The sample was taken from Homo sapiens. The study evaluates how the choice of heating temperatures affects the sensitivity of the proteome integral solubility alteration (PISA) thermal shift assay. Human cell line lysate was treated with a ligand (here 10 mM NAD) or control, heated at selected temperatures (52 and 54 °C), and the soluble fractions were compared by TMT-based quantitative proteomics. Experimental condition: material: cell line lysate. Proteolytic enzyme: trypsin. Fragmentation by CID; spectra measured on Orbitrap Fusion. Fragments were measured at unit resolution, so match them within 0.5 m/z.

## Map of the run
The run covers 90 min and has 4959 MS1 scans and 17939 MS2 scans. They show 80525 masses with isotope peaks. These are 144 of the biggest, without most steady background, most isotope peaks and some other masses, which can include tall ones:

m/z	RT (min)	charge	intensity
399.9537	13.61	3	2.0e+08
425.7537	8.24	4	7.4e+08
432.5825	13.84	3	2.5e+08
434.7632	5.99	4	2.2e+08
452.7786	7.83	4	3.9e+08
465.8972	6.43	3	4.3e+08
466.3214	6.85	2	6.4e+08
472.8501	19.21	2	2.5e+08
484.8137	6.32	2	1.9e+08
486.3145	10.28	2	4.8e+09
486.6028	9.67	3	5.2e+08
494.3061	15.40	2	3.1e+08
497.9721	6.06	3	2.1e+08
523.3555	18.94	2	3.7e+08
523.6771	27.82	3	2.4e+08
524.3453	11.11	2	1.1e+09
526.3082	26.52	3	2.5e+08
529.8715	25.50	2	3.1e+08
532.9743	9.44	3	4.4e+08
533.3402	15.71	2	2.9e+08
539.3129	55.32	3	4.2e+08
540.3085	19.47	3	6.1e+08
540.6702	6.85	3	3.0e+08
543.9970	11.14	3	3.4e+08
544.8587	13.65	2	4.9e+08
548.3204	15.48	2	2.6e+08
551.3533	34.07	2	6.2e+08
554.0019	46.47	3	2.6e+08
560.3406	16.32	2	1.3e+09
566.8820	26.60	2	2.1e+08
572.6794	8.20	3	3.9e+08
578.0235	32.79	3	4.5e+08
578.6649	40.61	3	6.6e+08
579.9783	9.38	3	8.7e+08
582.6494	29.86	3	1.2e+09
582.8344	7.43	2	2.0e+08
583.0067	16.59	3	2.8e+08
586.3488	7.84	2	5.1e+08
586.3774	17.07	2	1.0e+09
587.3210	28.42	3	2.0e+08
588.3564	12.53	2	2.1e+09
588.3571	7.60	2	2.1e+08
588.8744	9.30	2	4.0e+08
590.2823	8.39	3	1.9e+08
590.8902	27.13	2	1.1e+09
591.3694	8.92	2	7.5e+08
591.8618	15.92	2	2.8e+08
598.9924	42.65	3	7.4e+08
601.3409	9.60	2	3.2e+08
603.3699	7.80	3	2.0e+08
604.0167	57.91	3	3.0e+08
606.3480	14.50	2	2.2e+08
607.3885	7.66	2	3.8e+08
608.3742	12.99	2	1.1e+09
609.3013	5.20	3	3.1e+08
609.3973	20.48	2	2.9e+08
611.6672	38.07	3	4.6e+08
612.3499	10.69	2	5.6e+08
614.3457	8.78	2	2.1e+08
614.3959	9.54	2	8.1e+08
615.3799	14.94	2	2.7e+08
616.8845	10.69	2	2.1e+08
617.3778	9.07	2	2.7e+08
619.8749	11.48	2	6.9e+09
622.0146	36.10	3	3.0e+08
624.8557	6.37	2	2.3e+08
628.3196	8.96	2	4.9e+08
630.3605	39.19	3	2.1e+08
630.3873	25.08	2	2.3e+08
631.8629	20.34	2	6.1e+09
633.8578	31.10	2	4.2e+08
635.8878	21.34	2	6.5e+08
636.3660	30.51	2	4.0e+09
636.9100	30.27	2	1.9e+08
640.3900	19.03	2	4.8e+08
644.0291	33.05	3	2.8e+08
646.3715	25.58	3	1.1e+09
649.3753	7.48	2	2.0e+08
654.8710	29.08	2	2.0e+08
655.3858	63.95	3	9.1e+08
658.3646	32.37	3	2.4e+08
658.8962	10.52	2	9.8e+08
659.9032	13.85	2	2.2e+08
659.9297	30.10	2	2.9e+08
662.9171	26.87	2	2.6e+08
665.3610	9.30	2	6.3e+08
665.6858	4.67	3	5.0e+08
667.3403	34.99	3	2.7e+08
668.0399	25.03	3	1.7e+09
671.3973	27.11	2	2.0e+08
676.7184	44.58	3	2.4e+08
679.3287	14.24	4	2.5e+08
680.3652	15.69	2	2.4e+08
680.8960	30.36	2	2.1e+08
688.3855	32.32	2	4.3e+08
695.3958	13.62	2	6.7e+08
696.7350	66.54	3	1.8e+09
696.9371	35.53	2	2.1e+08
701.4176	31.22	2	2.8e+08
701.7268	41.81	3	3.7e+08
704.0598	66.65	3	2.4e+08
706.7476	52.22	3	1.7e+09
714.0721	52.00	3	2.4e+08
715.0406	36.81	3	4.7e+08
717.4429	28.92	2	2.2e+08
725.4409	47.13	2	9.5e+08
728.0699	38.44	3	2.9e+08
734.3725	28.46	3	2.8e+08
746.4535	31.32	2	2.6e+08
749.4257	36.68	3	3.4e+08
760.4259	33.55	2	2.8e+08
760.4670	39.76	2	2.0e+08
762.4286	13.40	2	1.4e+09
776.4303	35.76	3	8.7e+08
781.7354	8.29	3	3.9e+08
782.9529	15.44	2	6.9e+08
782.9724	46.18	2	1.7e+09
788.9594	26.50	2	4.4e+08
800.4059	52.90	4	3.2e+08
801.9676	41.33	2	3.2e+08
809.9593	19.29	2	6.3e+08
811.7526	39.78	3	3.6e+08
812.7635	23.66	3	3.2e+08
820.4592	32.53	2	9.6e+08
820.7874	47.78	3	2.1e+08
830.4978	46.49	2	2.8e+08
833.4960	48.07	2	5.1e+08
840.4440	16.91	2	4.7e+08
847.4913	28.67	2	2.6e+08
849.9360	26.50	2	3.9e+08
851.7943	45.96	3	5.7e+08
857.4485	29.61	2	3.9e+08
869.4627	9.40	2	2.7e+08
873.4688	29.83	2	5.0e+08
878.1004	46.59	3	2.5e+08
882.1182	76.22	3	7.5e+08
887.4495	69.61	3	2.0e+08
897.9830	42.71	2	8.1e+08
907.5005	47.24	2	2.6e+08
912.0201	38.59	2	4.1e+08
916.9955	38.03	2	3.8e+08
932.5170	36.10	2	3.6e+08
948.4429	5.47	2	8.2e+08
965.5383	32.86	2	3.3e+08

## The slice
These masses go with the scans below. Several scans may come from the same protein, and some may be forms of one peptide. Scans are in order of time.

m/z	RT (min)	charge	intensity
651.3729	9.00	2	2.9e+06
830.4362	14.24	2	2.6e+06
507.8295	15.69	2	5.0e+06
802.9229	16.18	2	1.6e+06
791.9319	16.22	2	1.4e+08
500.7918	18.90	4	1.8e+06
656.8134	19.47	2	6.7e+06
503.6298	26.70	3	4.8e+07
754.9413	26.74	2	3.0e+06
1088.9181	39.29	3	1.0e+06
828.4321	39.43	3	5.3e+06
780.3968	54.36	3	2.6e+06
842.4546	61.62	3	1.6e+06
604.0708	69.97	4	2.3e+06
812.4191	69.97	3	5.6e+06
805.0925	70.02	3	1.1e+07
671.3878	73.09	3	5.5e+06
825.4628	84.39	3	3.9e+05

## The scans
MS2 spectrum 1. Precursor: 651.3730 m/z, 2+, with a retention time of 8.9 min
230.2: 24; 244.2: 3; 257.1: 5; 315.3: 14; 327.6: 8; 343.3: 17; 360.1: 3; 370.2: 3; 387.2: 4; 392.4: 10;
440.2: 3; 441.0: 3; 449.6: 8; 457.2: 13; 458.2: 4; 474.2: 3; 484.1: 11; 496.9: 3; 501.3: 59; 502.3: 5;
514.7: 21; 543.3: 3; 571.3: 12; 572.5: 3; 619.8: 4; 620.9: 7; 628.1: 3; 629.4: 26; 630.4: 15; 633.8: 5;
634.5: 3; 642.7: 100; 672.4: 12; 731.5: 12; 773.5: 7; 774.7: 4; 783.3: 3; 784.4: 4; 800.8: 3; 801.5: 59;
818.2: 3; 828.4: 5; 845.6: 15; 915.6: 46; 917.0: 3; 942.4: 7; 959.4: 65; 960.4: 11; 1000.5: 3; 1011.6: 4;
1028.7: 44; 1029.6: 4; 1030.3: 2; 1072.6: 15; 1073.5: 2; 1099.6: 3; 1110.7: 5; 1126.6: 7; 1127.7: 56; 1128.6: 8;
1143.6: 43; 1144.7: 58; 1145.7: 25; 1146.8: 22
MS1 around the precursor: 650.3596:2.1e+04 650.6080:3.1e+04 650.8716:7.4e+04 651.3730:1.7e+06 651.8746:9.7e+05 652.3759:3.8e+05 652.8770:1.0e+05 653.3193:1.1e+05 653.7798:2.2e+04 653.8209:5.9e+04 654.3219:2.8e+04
Fragment assignments: 387.2 [y3 +LVR] | 501.3 [y4 +N] | 630.4 [y5 +E] | 731.5 [y6 +T] | 845.6 [y7 +N] | 959.4 [y8 +N] | 343.3 [b1 +[TMT6plex]-I] | 457.2 [b2 +N] | 571.3 [b3 +N] | 672.4 [b4 +T] | 801.5 [b5 +E] | 915.6 [b6 +N] | 1028.7 [b7 +L] | 1127.7 [b8 +V] | 257.1 [y2-NH3] | 370.2 [y3-NH3] | 828.4 [y7-NH3] | 942.4 [y8-NH3] | 440.2 [b2-NH3] | 784.4 [b5-NH3] | 1011.6 [b7-NH3] | 1110.7 [b8-NH3] | 315.3 [a1] | 543.3 [a3] | 773.5 [a5] | 1099.6 [a8] | 642.7 [p-H2O++] | 458.2 [b2 M+1] | 502.3 [y4 M+1] | 572.5 [b3 M+1] | 960.4 [y8 M+1] | 1029.6 [b7 M+1] | 1128.6 [b8 M+1]
Assignment: [TMT6plex]-INNTENLVR
Certainty: high, 99%

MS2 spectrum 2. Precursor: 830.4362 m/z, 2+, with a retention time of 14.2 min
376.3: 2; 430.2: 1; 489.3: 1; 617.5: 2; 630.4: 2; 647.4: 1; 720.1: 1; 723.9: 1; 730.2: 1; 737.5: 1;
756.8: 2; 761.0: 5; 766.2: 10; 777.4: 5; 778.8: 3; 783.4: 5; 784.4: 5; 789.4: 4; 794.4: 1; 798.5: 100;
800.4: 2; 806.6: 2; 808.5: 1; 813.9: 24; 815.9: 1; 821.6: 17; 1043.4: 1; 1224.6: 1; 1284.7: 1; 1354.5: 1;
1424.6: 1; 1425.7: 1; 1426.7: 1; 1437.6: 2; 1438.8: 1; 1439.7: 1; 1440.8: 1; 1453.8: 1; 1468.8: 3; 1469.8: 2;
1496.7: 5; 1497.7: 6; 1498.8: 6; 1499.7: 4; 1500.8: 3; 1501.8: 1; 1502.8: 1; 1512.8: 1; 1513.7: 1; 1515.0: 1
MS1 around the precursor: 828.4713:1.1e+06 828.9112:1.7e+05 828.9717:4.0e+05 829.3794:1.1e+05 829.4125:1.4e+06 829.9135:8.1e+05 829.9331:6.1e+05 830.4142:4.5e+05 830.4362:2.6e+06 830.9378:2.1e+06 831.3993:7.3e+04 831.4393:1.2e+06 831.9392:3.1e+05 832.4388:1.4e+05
Fragment assignments: no ion series assigned
Assignment: not identified

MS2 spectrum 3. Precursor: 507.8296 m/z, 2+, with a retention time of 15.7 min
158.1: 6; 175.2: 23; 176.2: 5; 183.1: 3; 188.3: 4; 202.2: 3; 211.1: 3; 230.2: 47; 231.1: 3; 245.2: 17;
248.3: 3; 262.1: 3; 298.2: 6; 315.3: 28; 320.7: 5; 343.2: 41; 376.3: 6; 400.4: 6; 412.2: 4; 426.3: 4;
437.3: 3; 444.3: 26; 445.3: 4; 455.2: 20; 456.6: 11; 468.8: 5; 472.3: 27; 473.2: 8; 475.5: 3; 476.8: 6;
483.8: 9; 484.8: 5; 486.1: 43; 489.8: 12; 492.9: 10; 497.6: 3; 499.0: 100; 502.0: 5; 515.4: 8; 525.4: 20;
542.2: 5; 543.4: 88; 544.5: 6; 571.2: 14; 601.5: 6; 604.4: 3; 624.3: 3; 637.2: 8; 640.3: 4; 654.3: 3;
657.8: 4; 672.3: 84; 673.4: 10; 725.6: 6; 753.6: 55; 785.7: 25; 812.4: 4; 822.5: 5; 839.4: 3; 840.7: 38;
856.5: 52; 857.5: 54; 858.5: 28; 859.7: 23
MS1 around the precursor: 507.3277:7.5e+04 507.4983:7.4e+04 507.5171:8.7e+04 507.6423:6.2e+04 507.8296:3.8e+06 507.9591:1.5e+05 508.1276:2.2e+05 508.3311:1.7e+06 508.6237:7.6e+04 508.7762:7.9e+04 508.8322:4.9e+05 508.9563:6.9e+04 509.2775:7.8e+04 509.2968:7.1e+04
Fragment assignments: 175.2 [y1 +R] | 262.1 [y2 +S] | 472.3 [y4 +PL] | 571.2 [y5 +V] | 672.3 [y6 +T] | 343.2 [b1 +[TMT6plex]-I] | 444.3 [b2 +T] | 543.4 [b3 +V] | 640.3 [b4 +P] | 753.6 [b5 +L] | 840.7 [b6 +S] | 158.1 [y1-NH3] | 245.2 [y2-NH3] | 455.2 [y4-NH3] | 654.3 [y6-H2O] | 426.3 [b2-H2O] | 525.4 [b3-H2O] | 822.5 [b6-H2O] | 315.3 [a1] | 515.4 [a3] | 725.6 [a5] | 499.0 [p-H2O++] | 445.3 [b2 M+1] | 473.2 [y4 M+1] | 544.5 [b3 M+1] | 673.4 [y6 M+1]
Assignment: [TMT6plex]-ITVPLSR
Certainty: high, 99%

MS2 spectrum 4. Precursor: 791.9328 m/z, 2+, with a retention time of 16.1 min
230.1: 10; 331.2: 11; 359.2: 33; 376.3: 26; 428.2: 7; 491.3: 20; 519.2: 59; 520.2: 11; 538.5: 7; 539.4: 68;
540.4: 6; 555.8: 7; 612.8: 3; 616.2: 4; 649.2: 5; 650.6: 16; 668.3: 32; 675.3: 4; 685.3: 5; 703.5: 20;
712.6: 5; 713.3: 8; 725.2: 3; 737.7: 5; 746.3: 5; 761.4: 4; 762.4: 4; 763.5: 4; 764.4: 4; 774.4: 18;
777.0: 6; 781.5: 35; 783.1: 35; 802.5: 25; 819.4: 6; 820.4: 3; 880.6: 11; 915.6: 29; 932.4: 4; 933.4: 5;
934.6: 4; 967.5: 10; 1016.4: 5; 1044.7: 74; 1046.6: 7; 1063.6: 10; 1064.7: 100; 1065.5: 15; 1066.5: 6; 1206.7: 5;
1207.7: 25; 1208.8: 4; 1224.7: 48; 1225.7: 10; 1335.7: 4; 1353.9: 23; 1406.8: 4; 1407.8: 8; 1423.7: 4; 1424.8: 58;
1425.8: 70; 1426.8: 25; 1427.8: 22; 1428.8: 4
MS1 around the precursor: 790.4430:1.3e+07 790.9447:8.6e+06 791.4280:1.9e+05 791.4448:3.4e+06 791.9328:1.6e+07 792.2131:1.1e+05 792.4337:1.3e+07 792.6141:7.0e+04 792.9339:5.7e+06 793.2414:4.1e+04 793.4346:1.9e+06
Fragment assignments: 376.3 [y1 +K[TMT6plex]] | 539.4 [y2 +Y] | 668.3 [y3 +E] | 781.5 [y4 +L] | 880.6 [y5 +V] | 967.5 [y6 +S] | 1064.7 [y7 +P] | 1224.7 [y8 +C[Carbamidomethyl]] | 612.8 [y8++] | 359.2 [b1 +[TMT6plex]-E] | 519.2 [b2 +C[Carbamidomethyl]] | 616.2 [b3 +P] | 703.5 [b4 +S] | 802.5 [b5 +V] | 915.6 [b6 +L] | 1044.7 [b7 +E] | 1207.7 [b8 +Y] | 764.4 [y4-NH3] | 1046.6 [y7-H2O] | 1206.7 [y8-H2O] | 685.3 [b4-H2O] | 331.2 [a1] | 491.3 [a2] | 675.3 [a4] | 774.4 [a5] | 783.1 [p-H2O++] | 520.2 [b2 M+1] | 540.4 [y2 M+1] | 1065.5 [y7 M+1] | 1208.8 [b8 M+1] | 1225.7 [y8 M+1]
Assignment: [TMT6plex]-EC[Carbamidomethyl]PSVLEYK[TMT6plex]
Certainty: high, 99%

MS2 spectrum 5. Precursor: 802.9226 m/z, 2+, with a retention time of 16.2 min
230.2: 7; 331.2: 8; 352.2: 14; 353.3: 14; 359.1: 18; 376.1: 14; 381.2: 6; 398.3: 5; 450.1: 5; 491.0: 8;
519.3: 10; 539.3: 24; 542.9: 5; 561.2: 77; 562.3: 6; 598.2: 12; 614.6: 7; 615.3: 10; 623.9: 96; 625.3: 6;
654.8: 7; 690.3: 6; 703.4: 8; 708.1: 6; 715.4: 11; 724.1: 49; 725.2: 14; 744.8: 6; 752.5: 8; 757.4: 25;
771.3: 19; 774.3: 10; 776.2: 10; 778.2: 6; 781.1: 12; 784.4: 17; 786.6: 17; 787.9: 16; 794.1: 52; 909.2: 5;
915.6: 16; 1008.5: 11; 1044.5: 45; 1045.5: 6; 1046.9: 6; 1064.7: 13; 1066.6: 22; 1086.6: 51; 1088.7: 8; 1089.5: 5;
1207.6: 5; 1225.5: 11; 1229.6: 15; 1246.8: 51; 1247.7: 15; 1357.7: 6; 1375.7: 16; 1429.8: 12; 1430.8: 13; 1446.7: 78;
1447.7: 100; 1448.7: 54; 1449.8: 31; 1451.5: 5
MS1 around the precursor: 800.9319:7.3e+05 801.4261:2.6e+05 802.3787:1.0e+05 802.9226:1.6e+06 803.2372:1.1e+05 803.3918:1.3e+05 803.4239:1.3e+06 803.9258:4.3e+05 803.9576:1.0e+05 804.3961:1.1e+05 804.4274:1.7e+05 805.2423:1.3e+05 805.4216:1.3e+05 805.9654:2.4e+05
Compared with scan 4, this peptide measures about 21.98 Da heavier. Recurring here: that scan's b1, b2, b4, b6, y1 and y2. Moved by the same mass: scan 4's b7 to 1066.6, b8 to 1229.6, y3 to 690.3, y7 to 1086.6, y8 to 1246.8.
Fragment assignments: 376.1 [y1 +K[TMT6plex]] | 539.3 [y2 +Y] | 690.3 [y3 +E[Cation:Na]] | 1086.6 [y7] | 1246.8 [y8 +C[Carbamidomethyl]] | 623.9 [y8++] | 359.1 [b1 +[TMT6plex]-E] | 519.3 [b2 +C[Carbamidomethyl]] | 703.4 [b4 +PS] | 915.6 [b6 +VL] | 1066.6 [b7 +E[Cation:Na]] | 1229.6 [b8 +Y] | 786.6 [y4-NH3] | 598.2 [b3-H2O] | 784.4 [b5-H2O] | 331.2 [a1] | 794.1 [p-H2O++] | 1247.7 [y8 M+1]
Assignment: [TMT6plex]-EC[Carbamidomethyl]PSVLEYK[TMT6plex] with a sodium ion in place of a proton (+21.982 Da); the site is not settled
Certainty: fairly high, 90%

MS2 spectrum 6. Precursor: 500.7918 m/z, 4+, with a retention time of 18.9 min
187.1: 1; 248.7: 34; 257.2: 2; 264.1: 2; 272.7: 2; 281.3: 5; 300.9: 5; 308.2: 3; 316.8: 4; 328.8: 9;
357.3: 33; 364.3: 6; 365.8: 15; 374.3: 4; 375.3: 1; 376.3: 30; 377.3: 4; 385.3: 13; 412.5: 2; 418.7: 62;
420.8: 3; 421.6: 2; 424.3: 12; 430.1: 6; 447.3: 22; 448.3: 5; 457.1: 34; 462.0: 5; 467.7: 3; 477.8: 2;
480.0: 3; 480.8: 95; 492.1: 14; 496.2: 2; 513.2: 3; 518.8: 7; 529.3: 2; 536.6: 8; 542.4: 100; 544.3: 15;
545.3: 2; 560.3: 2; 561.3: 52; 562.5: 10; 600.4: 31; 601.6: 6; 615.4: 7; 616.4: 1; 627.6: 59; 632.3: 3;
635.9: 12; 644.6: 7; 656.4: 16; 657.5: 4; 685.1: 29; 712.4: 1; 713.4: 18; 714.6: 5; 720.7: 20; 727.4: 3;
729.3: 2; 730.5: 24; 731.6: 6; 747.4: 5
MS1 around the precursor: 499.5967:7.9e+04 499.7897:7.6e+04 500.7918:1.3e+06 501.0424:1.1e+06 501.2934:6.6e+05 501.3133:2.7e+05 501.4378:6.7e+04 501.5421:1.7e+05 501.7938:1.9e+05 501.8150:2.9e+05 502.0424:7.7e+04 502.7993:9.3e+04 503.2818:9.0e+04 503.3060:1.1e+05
Fragment assignments: 561.3 [y5] | 747.4 [y6 +W] | 656.4 [b4] | 328.8 [b4++] | 627.6 [b10++] | 257.2 [y2-NH3] | 544.3 [y5-NH3] | 730.5 [y6-NH3] | 720.7 [b11++ or y13-H2O++] | 545.3 [y5-NH3 M+1] | 562.5 [y5 M+1] | 657.5 [b4 M+1] | 731.6 [y6-NH3 M+1]
Assignment: [TMT6plex]-SLLLSGQEVPWLSSVR
Certainty: medium, 80%

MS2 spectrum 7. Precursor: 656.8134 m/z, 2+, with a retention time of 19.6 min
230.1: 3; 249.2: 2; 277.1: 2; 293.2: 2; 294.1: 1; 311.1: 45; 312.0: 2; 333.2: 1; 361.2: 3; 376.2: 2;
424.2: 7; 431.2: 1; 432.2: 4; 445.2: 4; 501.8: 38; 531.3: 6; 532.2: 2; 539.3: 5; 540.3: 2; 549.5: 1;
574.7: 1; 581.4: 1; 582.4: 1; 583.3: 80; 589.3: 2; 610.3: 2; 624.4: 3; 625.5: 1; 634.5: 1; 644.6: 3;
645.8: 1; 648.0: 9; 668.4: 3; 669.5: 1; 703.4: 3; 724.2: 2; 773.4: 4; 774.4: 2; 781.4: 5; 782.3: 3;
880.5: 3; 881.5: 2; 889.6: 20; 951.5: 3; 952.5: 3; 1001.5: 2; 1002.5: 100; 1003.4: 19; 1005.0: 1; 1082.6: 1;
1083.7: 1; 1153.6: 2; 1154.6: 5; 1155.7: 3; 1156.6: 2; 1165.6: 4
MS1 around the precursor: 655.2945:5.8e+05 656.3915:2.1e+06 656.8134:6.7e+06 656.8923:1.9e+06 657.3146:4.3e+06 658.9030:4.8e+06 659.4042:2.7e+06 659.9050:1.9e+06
Fragment assignments: 311.1 [y2 +YE] | 424.2 [y3 +I] | 703.4 [b4] | 889.6 [b5 +W] | 1002.5 [b6 +I] | 1165.6 [b7 +Y] | 648.0 [p-H2O++] | 1003.4 [b6 M+1]
Assignment: [TMT6plex]-C[Carbamidomethyl]AQNWIYE
Certainty: high, 99%

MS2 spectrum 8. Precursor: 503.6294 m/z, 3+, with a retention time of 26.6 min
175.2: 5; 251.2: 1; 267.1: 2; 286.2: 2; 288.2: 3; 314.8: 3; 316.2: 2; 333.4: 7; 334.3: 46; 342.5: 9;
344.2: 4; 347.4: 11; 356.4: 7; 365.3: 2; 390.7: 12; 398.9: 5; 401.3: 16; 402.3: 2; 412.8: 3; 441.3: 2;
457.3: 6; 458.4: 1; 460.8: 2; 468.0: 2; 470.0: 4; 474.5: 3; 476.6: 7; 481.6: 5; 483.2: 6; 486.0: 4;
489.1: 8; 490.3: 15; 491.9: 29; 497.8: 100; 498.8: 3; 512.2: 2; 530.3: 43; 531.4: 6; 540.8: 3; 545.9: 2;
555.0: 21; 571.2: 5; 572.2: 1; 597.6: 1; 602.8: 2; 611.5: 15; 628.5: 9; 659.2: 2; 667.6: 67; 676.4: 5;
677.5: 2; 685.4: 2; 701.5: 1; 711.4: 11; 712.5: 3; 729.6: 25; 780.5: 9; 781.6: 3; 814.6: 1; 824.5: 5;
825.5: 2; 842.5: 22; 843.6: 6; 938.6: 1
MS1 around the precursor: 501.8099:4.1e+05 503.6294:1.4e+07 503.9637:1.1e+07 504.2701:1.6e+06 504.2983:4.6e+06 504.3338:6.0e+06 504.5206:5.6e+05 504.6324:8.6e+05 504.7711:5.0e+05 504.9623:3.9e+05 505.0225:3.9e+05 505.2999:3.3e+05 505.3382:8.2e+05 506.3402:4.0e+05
Fragment assignments: 175.2 [y1 +R] | 288.2 [y2 +L] | 401.3 [y3 +L] | 530.3 [y4 +E] | 334.3 [y5++ +H] | 780.5 [y6 +L] | 390.7 [y6++] | 441.3 [y7++ +T] | 938.6 [y8 +G] | 470.0 [y8++] | 344.2 [b1 +[TMT6plex]-N] | 457.3 [b2 +L] | 571.2 [b3 +N] | 628.5 [b4 +G] | 729.6 [b5 +T] | 842.5 [b6 +L] | 490.3 [b7++ +H] | 555.0 [b8++ +E] | 611.5 [b9++ +L] | 711.4 [b5-H2O] | 824.5 [b6-H2O] | 667.6 [y5 or b10++] | 497.8 [p-H2O+++] | 402.3 [y3 M+1] | 458.4 [b2 M+1] | 531.4 [y4 M+1] | 572.2 [b3 M+1] | 712.5 [b5-H2O M+1] | 781.6 [y6 M+1] | 825.5 [b6-H2O M+1] | 843.6 [b6 M+1]
Assignment: [TMT6plex]-NLNGTLHELLR
Certainty: high, 99%

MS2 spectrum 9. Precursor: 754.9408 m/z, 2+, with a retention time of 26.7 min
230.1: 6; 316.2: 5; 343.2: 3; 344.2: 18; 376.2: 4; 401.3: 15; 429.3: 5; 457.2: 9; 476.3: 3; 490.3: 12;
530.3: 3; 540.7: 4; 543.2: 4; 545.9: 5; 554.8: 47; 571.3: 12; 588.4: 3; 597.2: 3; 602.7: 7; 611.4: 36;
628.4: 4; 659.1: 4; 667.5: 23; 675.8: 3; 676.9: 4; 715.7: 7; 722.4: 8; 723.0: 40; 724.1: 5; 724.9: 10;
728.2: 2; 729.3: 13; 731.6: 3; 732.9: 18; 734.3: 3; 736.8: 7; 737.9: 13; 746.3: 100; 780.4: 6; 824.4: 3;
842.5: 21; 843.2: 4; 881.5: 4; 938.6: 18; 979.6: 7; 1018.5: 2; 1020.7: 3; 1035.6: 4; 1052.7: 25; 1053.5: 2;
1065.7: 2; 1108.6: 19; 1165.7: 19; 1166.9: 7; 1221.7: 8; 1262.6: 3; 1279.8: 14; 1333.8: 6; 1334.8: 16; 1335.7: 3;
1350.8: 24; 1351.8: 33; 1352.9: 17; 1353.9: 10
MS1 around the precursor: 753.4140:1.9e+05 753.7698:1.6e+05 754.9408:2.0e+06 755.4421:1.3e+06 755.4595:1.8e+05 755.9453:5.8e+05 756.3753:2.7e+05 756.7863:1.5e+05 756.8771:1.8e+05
The same neutral mass as scan 8, at another charge and at about the same time. The peaks in common include scan 8's b5, b6, b7++, b8++, y3, y4, y6 and y8.
Fragment assignments: 401.3 [y3 +LLR] | 530.3 [y4 +E] | 667.5 [y5 +H] | 780.4 [y6 +L] | 881.5 [y7 +T] | 938.6 [y8 +G] | 1052.7 [y9 +N] | 1165.7 [y10 +L] | 344.2 [b1 +[TMT6plex]-N] | 457.2 [b2 +L] | 571.3 [b3 +N] | 628.4 [b4 +G] | 729.3 [b5 +T] | 842.5 [b6 +L] | 979.6 [b7 +H] | 490.3 [b7++] | 1108.6 [b8 +E] | 554.8 [b8++] | 1221.7 [b9 +L] | 1334.8 [b10 +L] | 1035.6 [y9-NH3] | 824.4 [b6-H2O] | 316.2 [a1] | 429.3 [a2] | 611.4 [b9++ or b4-NH3] | 746.3 [p-H2O++] | 1053.5 [y9 M+1] | 1166.9 [y10 M+1] | 1335.7 [b10 M+1]
Assignment: [TMT6plex]-NLNGTLHELLR
Certainty: high, 99%

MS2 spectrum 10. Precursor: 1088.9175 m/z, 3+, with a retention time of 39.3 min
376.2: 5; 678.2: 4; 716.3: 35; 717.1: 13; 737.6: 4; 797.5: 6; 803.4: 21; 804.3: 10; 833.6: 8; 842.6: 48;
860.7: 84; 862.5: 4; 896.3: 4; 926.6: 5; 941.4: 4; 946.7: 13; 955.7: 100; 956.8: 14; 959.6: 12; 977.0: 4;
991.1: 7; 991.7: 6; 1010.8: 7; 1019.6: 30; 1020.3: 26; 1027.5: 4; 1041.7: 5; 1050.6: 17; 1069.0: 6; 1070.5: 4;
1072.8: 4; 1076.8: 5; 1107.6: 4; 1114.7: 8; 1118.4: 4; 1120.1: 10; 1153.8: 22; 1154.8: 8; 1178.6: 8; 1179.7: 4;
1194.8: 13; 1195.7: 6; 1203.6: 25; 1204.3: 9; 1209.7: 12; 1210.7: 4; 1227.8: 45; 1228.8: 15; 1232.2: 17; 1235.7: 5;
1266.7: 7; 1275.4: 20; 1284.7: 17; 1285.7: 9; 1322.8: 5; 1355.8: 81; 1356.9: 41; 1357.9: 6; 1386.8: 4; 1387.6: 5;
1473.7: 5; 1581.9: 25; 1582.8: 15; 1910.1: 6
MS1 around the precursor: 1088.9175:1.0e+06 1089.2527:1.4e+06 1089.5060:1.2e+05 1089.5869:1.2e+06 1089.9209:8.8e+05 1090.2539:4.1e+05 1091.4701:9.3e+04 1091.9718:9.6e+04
Fragment assignments: 376.2 [y1 +K[TMT6plex]] | 716.3 [y4 +PQD] | 803.4 [y5 +S] | 860.7 [y6 +G] | 959.6 [y7 +V] | 1072.8 [y8 +L] | 1386.8 [y11 +GEQ] | 1473.7 [y12 +S] | 737.6 [y12++] | 842.6 [y14++ +PL] | 1910.1 [y16 +PE] | 955.7 [y16++] | 991.1 [y17++ +A] | 1019.6 [y18++ +G] | 797.5 [b6] | 926.6 [b7 +E] | 1027.5 [b8 +T] | 1114.7 [b9 +S] | 1227.8 [b10 +L] | 1284.7 [b11 +G] | 1355.8 [b12 +A] | 1581.9 [b14 +PE] | 1153.8 [b21++] | 1203.6 [b22++ +V] | 1275.4 [b24++ +GS] | 833.6 [y14-H2O++] | 946.7 [y16-H2O++] | 1209.7 [b10-H2O] | 717.1 [y4 M+1] | 804.3 [y5 M+1] | 1228.8 [b10 M+1] | 1285.7 [b11 M+1] | 1356.9 [b12 M+1] | 1582.8 [b14 M+1]
Assignment: [TMT6plex]-PSALAQETSLGAPEPLSGEQLVGSPQDK[TMT6plex]
Certainty: high, 99%

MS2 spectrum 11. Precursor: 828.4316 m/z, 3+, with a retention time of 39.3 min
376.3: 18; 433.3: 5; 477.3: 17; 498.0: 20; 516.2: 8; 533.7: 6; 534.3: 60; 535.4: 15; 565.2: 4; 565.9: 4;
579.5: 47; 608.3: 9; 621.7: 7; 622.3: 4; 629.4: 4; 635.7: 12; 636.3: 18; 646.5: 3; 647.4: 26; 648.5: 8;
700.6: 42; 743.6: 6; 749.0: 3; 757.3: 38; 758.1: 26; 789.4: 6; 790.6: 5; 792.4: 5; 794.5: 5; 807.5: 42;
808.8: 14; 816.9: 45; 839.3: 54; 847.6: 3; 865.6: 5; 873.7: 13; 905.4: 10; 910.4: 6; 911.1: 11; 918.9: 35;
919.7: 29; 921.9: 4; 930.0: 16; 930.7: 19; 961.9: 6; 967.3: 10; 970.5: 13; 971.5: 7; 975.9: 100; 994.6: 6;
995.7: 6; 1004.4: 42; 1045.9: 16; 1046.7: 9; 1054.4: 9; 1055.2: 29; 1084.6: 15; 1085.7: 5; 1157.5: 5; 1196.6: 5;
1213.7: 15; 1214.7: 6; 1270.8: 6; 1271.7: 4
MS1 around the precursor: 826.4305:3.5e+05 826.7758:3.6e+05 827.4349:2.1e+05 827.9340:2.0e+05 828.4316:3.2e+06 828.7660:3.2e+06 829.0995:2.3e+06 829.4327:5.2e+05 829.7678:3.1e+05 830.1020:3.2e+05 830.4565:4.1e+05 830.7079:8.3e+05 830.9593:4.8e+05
Fragment assignments: 376.3 [y1 +K[TMT6plex]] | 477.3 [y2 +T] | 534.3 [y3 +G] | 647.4 [y4 +L] | 807.5 [y5 +C[Carbamidomethyl]] | 970.5 [y6 +Y] | 1084.6 [y7 +N] | 1213.7 [y8 +E] | 608.3 [b3 +[TMT6plex]-QLH] | 794.5 [b4 +W] | 865.6 [b5 +A] | 433.3 [b5++] | 994.6 [b6 +E] | 498.0 [b6++] | 1157.5 [b7 +Y] | 579.5 [b7++] | 1270.8 [b8 +I] | 636.3 [b8++] | 700.6 [b9++ +E] | 757.3 [b10++ +N] | 839.3 [b11++ +Y] | 918.9 [b12++ +C[Carbamidomethyl]] | 975.9 [b13++ +L] | 1004.4 [b14++ +G] | 629.4 [y4-H2O] | 789.4 [y5-H2O] | 847.6 [b5-H2O] | 1054.4 [b15++ or y15-H2O++] | 535.4 [y3 M+1] | 648.5 [y4 M+1] | 971.5 [y6 M+1] | 1085.7 [y7 M+1] | 1214.7 [y8 M+1] | 1271.7 [b8 M+1]
Assignment: [TMT6plex]-QLHWAEYIENYC[Carbamidomethyl]LGTK[TMT6plex]
Certainty: high, 99%

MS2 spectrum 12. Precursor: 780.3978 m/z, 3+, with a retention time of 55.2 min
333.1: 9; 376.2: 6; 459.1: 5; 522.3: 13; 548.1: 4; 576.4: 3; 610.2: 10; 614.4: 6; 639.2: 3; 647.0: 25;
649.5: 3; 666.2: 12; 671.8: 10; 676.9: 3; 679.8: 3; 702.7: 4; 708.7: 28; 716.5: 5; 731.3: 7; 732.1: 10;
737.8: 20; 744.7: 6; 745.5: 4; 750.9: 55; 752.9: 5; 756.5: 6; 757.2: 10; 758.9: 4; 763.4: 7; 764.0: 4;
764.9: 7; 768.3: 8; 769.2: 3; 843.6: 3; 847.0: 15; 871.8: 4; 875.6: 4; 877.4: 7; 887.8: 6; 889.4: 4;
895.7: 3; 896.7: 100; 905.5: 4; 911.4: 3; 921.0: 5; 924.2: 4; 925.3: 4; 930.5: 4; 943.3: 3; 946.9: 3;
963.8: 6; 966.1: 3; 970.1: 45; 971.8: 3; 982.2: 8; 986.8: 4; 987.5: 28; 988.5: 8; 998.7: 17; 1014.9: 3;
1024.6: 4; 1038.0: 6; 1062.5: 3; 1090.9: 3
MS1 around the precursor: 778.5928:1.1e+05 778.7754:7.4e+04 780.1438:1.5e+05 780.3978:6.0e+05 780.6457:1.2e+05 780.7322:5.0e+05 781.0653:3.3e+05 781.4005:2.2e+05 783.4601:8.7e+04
Fragment assignments: no ion series assigned
Assignment: no confident match

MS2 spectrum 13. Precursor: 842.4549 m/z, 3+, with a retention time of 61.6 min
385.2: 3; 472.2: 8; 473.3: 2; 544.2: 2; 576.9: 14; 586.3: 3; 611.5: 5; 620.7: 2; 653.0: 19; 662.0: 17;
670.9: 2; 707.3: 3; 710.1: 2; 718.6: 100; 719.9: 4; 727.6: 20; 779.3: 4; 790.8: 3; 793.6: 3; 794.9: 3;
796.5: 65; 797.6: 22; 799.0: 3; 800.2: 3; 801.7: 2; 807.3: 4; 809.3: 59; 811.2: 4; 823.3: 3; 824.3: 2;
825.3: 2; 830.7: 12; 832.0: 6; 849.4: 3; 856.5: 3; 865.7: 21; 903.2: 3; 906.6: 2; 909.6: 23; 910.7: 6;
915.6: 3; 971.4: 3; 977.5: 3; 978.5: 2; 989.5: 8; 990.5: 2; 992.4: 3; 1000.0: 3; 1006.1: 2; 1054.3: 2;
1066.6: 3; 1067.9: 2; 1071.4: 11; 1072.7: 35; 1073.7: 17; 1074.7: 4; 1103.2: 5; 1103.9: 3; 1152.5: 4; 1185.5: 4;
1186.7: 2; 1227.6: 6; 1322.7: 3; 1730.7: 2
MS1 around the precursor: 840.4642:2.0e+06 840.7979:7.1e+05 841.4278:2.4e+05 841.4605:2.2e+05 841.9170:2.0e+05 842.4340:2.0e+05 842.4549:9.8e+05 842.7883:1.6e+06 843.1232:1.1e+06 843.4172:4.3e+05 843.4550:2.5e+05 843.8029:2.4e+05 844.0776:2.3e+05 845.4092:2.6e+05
Fragment assignments: 385.2 [y3 +PLR] | 586.3 [y5 +NS] | 796.5 [y7 +PI] | 909.6 [y8 +L] | 1072.7 [y9 +Y] | 1185.5 [y10 +L] | 989.5 [b7] | 1152.5 [b8 +Y] | 576.9 [b8++] | 670.9 [b10++ +ST] | 727.6 [b11++ +L] | 809.3 [b12++ +Y] | 865.7 [b13++ +L] | 1071.4 [b17++] | 971.4 [b7-H2O] | 662.0 [b10-H2O++] | 718.6 [b11-H2O++] | 856.5 [b13-H2O++] | 472.2 [y4 or b2] | 797.6 [y7 M+1] | 910.7 [y8 M+1] | 990.5 [b7 M+1] | 1073.7 [y9 M+1] | 1186.7 [y10 M+1]
Assignment: [TMT6plex]-ELPDGTFYSTLYLPINSPLR
Certainty: high, 99%

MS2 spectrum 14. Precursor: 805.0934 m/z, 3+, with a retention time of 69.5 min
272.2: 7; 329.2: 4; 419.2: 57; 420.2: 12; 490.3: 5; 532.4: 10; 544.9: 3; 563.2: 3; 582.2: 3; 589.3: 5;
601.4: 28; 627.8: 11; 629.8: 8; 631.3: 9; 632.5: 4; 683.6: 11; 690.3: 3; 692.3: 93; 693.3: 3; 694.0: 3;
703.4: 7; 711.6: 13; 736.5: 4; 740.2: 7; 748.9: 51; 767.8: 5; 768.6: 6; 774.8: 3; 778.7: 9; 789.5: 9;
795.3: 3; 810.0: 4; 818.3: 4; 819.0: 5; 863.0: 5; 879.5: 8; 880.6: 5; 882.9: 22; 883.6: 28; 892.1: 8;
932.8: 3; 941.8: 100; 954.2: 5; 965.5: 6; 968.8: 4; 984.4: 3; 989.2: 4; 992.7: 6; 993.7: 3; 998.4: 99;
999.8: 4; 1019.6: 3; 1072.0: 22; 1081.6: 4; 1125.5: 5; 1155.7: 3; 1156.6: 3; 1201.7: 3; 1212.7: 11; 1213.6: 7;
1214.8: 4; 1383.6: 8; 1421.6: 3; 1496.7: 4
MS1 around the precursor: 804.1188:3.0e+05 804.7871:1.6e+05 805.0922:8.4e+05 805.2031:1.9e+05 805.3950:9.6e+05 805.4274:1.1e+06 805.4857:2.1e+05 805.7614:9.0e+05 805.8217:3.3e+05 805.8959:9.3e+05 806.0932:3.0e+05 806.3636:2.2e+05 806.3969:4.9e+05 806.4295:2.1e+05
Fragment assignments: 272.2 [y2 +PR] | 419.2 [y3 +F] | 532.4 [y4 +L] | 631.3 [y5 +V] | 879.5 [y7 +TF] | 992.7 [y8 +I] | 1155.7 [y9 +Y] | 1212.7 [y10 +G] | 703.4 [b5] | 1201.7 [b10] | 601.4 [b10++] | 629.8 [b11++ +G] | 1421.6 [b12 +Y] | 767.8 [b13++ +I] | 941.8 [b16++ +TFV] | 998.4 [b17++ +L] | 1072.0 [b18++ +F] | 989.2 [b17-H2O++] | 711.6 [b12++ or y12-H2O++] | 420.2 [y3 M+1] | 880.6 [y7 M+1] | 993.7 [y8 M+1] | 1156.6 [y9 M+1] | 1213.6 [y10 M+1]
Assignment: [TMT6plex]-DTDAAVGDNIGYITFVLFPR
Certainty: high, 99%

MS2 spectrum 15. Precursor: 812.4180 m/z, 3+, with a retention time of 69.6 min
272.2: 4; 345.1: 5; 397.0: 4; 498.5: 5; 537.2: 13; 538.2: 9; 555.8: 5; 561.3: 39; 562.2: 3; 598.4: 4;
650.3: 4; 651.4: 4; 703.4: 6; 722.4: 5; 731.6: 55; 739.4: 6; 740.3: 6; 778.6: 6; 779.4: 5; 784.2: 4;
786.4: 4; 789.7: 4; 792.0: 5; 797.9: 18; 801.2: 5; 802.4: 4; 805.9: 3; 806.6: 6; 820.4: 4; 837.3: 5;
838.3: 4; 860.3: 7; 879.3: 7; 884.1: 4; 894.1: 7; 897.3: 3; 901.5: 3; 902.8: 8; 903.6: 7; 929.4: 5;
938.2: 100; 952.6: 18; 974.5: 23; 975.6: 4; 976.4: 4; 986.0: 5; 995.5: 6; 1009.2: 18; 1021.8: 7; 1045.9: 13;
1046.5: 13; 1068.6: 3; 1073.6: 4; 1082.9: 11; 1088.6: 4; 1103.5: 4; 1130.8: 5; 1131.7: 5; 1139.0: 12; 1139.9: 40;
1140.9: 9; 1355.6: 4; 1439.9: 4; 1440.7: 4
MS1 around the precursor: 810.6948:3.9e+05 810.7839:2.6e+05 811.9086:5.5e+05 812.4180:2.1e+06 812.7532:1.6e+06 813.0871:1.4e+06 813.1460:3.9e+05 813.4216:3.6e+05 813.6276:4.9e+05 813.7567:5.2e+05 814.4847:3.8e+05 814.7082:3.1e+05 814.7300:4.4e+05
Relative to scan 14, this peptide measures about 21.97 Da heavier. The peaks in common include scan 14's b5 and y2. Shifted by that mass, divided by the ion's charge: that scan's b16++ to 952.6, b17++ to 1009.2, b18++ to 1082.9.
Fragment assignments: 272.2 [y2 +PR] | 1439.9 [y12] | 938.2 [y17++] | 995.5 [y18++ +D] | 1045.9 [y19++ +T] | 561.3 [b3 +[TMT6plex]-DTD] | 703.4 [b5 +AA] | 722.4 [b12++] | 952.6 [b16++] | 1009.2 [b17++ +L] | 1082.9 [b18++ +F] | 974.5 [y8-H2O] | 902.8 [y16++ or b15++] | 562.2 [b3 M+1] | 1440.7 [y12 M+1]
Assignment: [TMT6plex]-DTDAAVGDNIGYITFVLFPR plus a sodium ion in place of a proton (+21.982 Da), site not determined
Certainty: fairly high, 90%

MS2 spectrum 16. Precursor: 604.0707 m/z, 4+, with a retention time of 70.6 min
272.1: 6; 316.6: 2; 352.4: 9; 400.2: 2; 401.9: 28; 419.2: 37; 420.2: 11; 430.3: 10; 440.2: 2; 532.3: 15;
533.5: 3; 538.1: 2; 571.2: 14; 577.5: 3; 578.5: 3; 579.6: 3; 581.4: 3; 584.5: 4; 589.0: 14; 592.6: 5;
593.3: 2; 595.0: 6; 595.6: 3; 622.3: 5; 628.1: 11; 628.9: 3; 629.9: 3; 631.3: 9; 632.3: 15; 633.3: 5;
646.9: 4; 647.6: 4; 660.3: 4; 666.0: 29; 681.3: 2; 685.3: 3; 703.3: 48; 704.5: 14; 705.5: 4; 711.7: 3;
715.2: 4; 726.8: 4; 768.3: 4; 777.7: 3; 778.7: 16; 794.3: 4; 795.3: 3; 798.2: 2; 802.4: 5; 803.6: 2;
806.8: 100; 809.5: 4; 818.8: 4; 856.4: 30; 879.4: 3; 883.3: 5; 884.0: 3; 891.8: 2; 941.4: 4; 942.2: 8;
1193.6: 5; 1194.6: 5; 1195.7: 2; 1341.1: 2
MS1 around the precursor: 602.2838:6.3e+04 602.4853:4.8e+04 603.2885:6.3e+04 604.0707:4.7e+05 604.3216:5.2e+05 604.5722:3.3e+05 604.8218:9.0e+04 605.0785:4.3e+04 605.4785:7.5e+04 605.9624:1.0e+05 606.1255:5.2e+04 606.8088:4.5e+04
Same neutral mass as scan 14, in a different charge state. The peaks in common include scan 14's b5, y2, y3, y4, y5 and y7.
Fragment assignments: 272.1 [y2 +PR] | 419.2 [y3 +F] | 532.3 [y4 +L] | 631.3 [y5 +V] | 879.4 [y7 +TF] | 440.2 [y7++] | 806.8 [y14++] | 856.4 [y15++ +V] | 632.3 [b4] | 703.3 [b5 +A] | 352.4 [b5++] | 802.4 [b6 +V] | 401.9 [b6++] | 430.3 [b7++ +G] | 685.3 [b5-H2O] | 809.5 [b14-H2O++] | 420.2 [y3 M+1] | 633.3 [b4 M+1] | 704.5 [b5 M+1]
Assignment: [TMT6plex]-DTDAAVGDNIGYITFVLFPR
Certainty: high, 99%

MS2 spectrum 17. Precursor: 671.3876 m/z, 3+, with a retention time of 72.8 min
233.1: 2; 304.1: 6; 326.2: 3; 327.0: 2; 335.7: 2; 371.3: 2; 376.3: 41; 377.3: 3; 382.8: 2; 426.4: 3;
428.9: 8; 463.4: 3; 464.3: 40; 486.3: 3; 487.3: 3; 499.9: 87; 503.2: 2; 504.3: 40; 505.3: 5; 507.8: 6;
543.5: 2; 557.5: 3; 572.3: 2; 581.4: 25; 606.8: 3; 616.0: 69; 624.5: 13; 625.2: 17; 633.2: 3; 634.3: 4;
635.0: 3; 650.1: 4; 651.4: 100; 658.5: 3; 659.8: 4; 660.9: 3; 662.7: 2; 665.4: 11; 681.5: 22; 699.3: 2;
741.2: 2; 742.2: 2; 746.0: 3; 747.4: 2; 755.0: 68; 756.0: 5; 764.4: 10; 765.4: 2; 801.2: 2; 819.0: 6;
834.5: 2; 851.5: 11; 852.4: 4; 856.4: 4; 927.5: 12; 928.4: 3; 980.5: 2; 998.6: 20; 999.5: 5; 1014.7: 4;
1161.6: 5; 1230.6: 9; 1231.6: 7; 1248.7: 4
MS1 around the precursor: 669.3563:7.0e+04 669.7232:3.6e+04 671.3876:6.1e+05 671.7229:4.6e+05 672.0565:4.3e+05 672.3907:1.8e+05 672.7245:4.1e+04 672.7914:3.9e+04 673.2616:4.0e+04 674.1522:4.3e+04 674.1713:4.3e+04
Fragment assignments: 376.3 [y1 +K[TMT6plex]] | 504.3 [y2 +Q] | 651.4 [y3 +F] | 326.2 [y3++] | 764.4 [y4 +I] | 851.5 [y5 +S] | 1014.7 [y6 +Y] | 507.8 [y6++] | 543.5 [y7++ +A] | 557.5 [b3 +[TMT6plex]-VDI] | 856.4 [b6 +IAD] | 927.5 [b7 +A] | 464.3 [b7++] | 998.6 [b8 +A] | 499.9 [b8++] | 1161.6 [b9 +Y] | 581.4 [b9++] | 1248.7 [b10 +S] | 625.2 [b10++] | 681.5 [b11++ +I] | 755.0 [b12++ +F] | 819.0 [b13++ +Q] | 487.3 [y2-NH3] | 1230.6 [b10-H2O] | 616.0 [b10-H2O++] | 746.0 [b12-H2O++] | 665.4 [p-H2O+++] | 377.3 [y1 M+1] | 505.3 [y2 M+1] | 765.4 [y4 M+1] | 852.4 [y5 M+1] | 928.4 [b7 M+1] | 999.5 [b8 M+1] | 1231.6 [b10-H2O M+1]
Assignment: [TMT6plex]-VDIIADAAYSIFQK[TMT6plex]
Certainty: high, 99%

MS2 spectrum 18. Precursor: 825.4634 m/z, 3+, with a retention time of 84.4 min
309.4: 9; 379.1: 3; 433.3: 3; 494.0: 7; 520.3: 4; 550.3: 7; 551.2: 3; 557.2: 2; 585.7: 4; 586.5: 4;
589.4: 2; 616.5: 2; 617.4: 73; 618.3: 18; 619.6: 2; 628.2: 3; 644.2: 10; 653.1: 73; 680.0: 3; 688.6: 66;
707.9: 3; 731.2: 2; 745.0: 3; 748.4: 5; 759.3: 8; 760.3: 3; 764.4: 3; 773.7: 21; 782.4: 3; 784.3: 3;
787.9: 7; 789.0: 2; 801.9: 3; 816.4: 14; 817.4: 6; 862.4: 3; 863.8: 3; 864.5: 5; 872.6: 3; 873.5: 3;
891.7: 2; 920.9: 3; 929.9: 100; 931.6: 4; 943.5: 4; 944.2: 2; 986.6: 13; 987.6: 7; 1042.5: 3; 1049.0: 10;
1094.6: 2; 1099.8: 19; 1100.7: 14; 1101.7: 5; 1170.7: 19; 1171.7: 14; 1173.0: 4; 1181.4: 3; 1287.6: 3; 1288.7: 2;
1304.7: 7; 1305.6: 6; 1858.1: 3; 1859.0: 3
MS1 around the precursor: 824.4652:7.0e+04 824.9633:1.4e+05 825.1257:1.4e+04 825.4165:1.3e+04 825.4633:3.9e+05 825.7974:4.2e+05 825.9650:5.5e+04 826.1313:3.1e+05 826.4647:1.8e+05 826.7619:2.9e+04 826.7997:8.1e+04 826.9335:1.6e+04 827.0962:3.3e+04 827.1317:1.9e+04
Fragment assignments: no ion series assigned
Assignment: unidentified

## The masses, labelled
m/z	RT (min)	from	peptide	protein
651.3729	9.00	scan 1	[TMT6plex]-INNTENLVR	PSAT1
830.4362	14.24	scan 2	unknown	-
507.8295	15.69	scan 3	[TMT6plex]-ITVPLSR	ALDH18A1
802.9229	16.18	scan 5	[TMT6plex]-EC[Carbamidomethyl]PSVLEYK[TMT6plex] with a sodium ion in place of a proton (+21.982 Da) (unlocalised)	PSAT1
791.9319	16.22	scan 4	[TMT6plex]-EC[Carbamidomethyl]PSVLEYK[TMT6plex]	PSAT1
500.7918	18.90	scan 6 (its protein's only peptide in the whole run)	[TMT6plex]-SLLLSGQEVPWLSSVR (uncertain)	MAP3K8, if the peptide is right (rests on one peptide)
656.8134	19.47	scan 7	[TMT6plex]-C[Carbamidomethyl]AQNWIYE	NME1
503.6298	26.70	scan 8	[TMT6plex]-NLNGTLHELLR	ALDH18A1
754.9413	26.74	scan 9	[TMT6plex]-NLNGTLHELLR	ALDH18A1
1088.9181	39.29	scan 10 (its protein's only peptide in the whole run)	[TMT6plex]-PSALAQETSLGAPEPLSGEQLVGSPQDK[TMT6plex]	ERCC6L (rests on one peptide)
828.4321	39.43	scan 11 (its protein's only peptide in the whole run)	[TMT6plex]-QLHWAEYIENYC[Carbamidomethyl]LGTK[TMT6plex]	FAR1 (rests on one peptide)
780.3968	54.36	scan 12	unknown	-
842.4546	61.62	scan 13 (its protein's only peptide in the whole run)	[TMT6plex]-ELPDGTFYSTLYLPINSPLR	DICER1 (rests on one peptide)
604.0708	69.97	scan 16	[TMT6plex]-DTDAAVGDNIGYITFVLFPR	ARPC2
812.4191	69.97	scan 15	[TMT6plex]-DTDAAVGDNIGYITFVLFPR with a sodium ion in place of a proton (+21.982 Da) (unlocalised)	ARPC2
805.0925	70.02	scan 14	[TMT6plex]-DTDAAVGDNIGYITFVLFPR	ARPC2
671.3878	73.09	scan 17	[TMT6plex]-VDIIADAAYSIFQK[TMT6plex]	HSDL2
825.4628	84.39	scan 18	unknown	-

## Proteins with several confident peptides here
- Scans 1, 4 and 5: 2 peptides of Phosphoserine aminotransferase (PSAT1, Q9Y617). These scans cover residues 53-61 and 223-231 of its 370 residues.
- Scans 3, 8 and 9: 2 peptides of Delta-1-pyrroline-5-carboxylate synthase (ALDH18A1, P54886). These scans cover residues 49-55 and 202-212 of its 795 residues.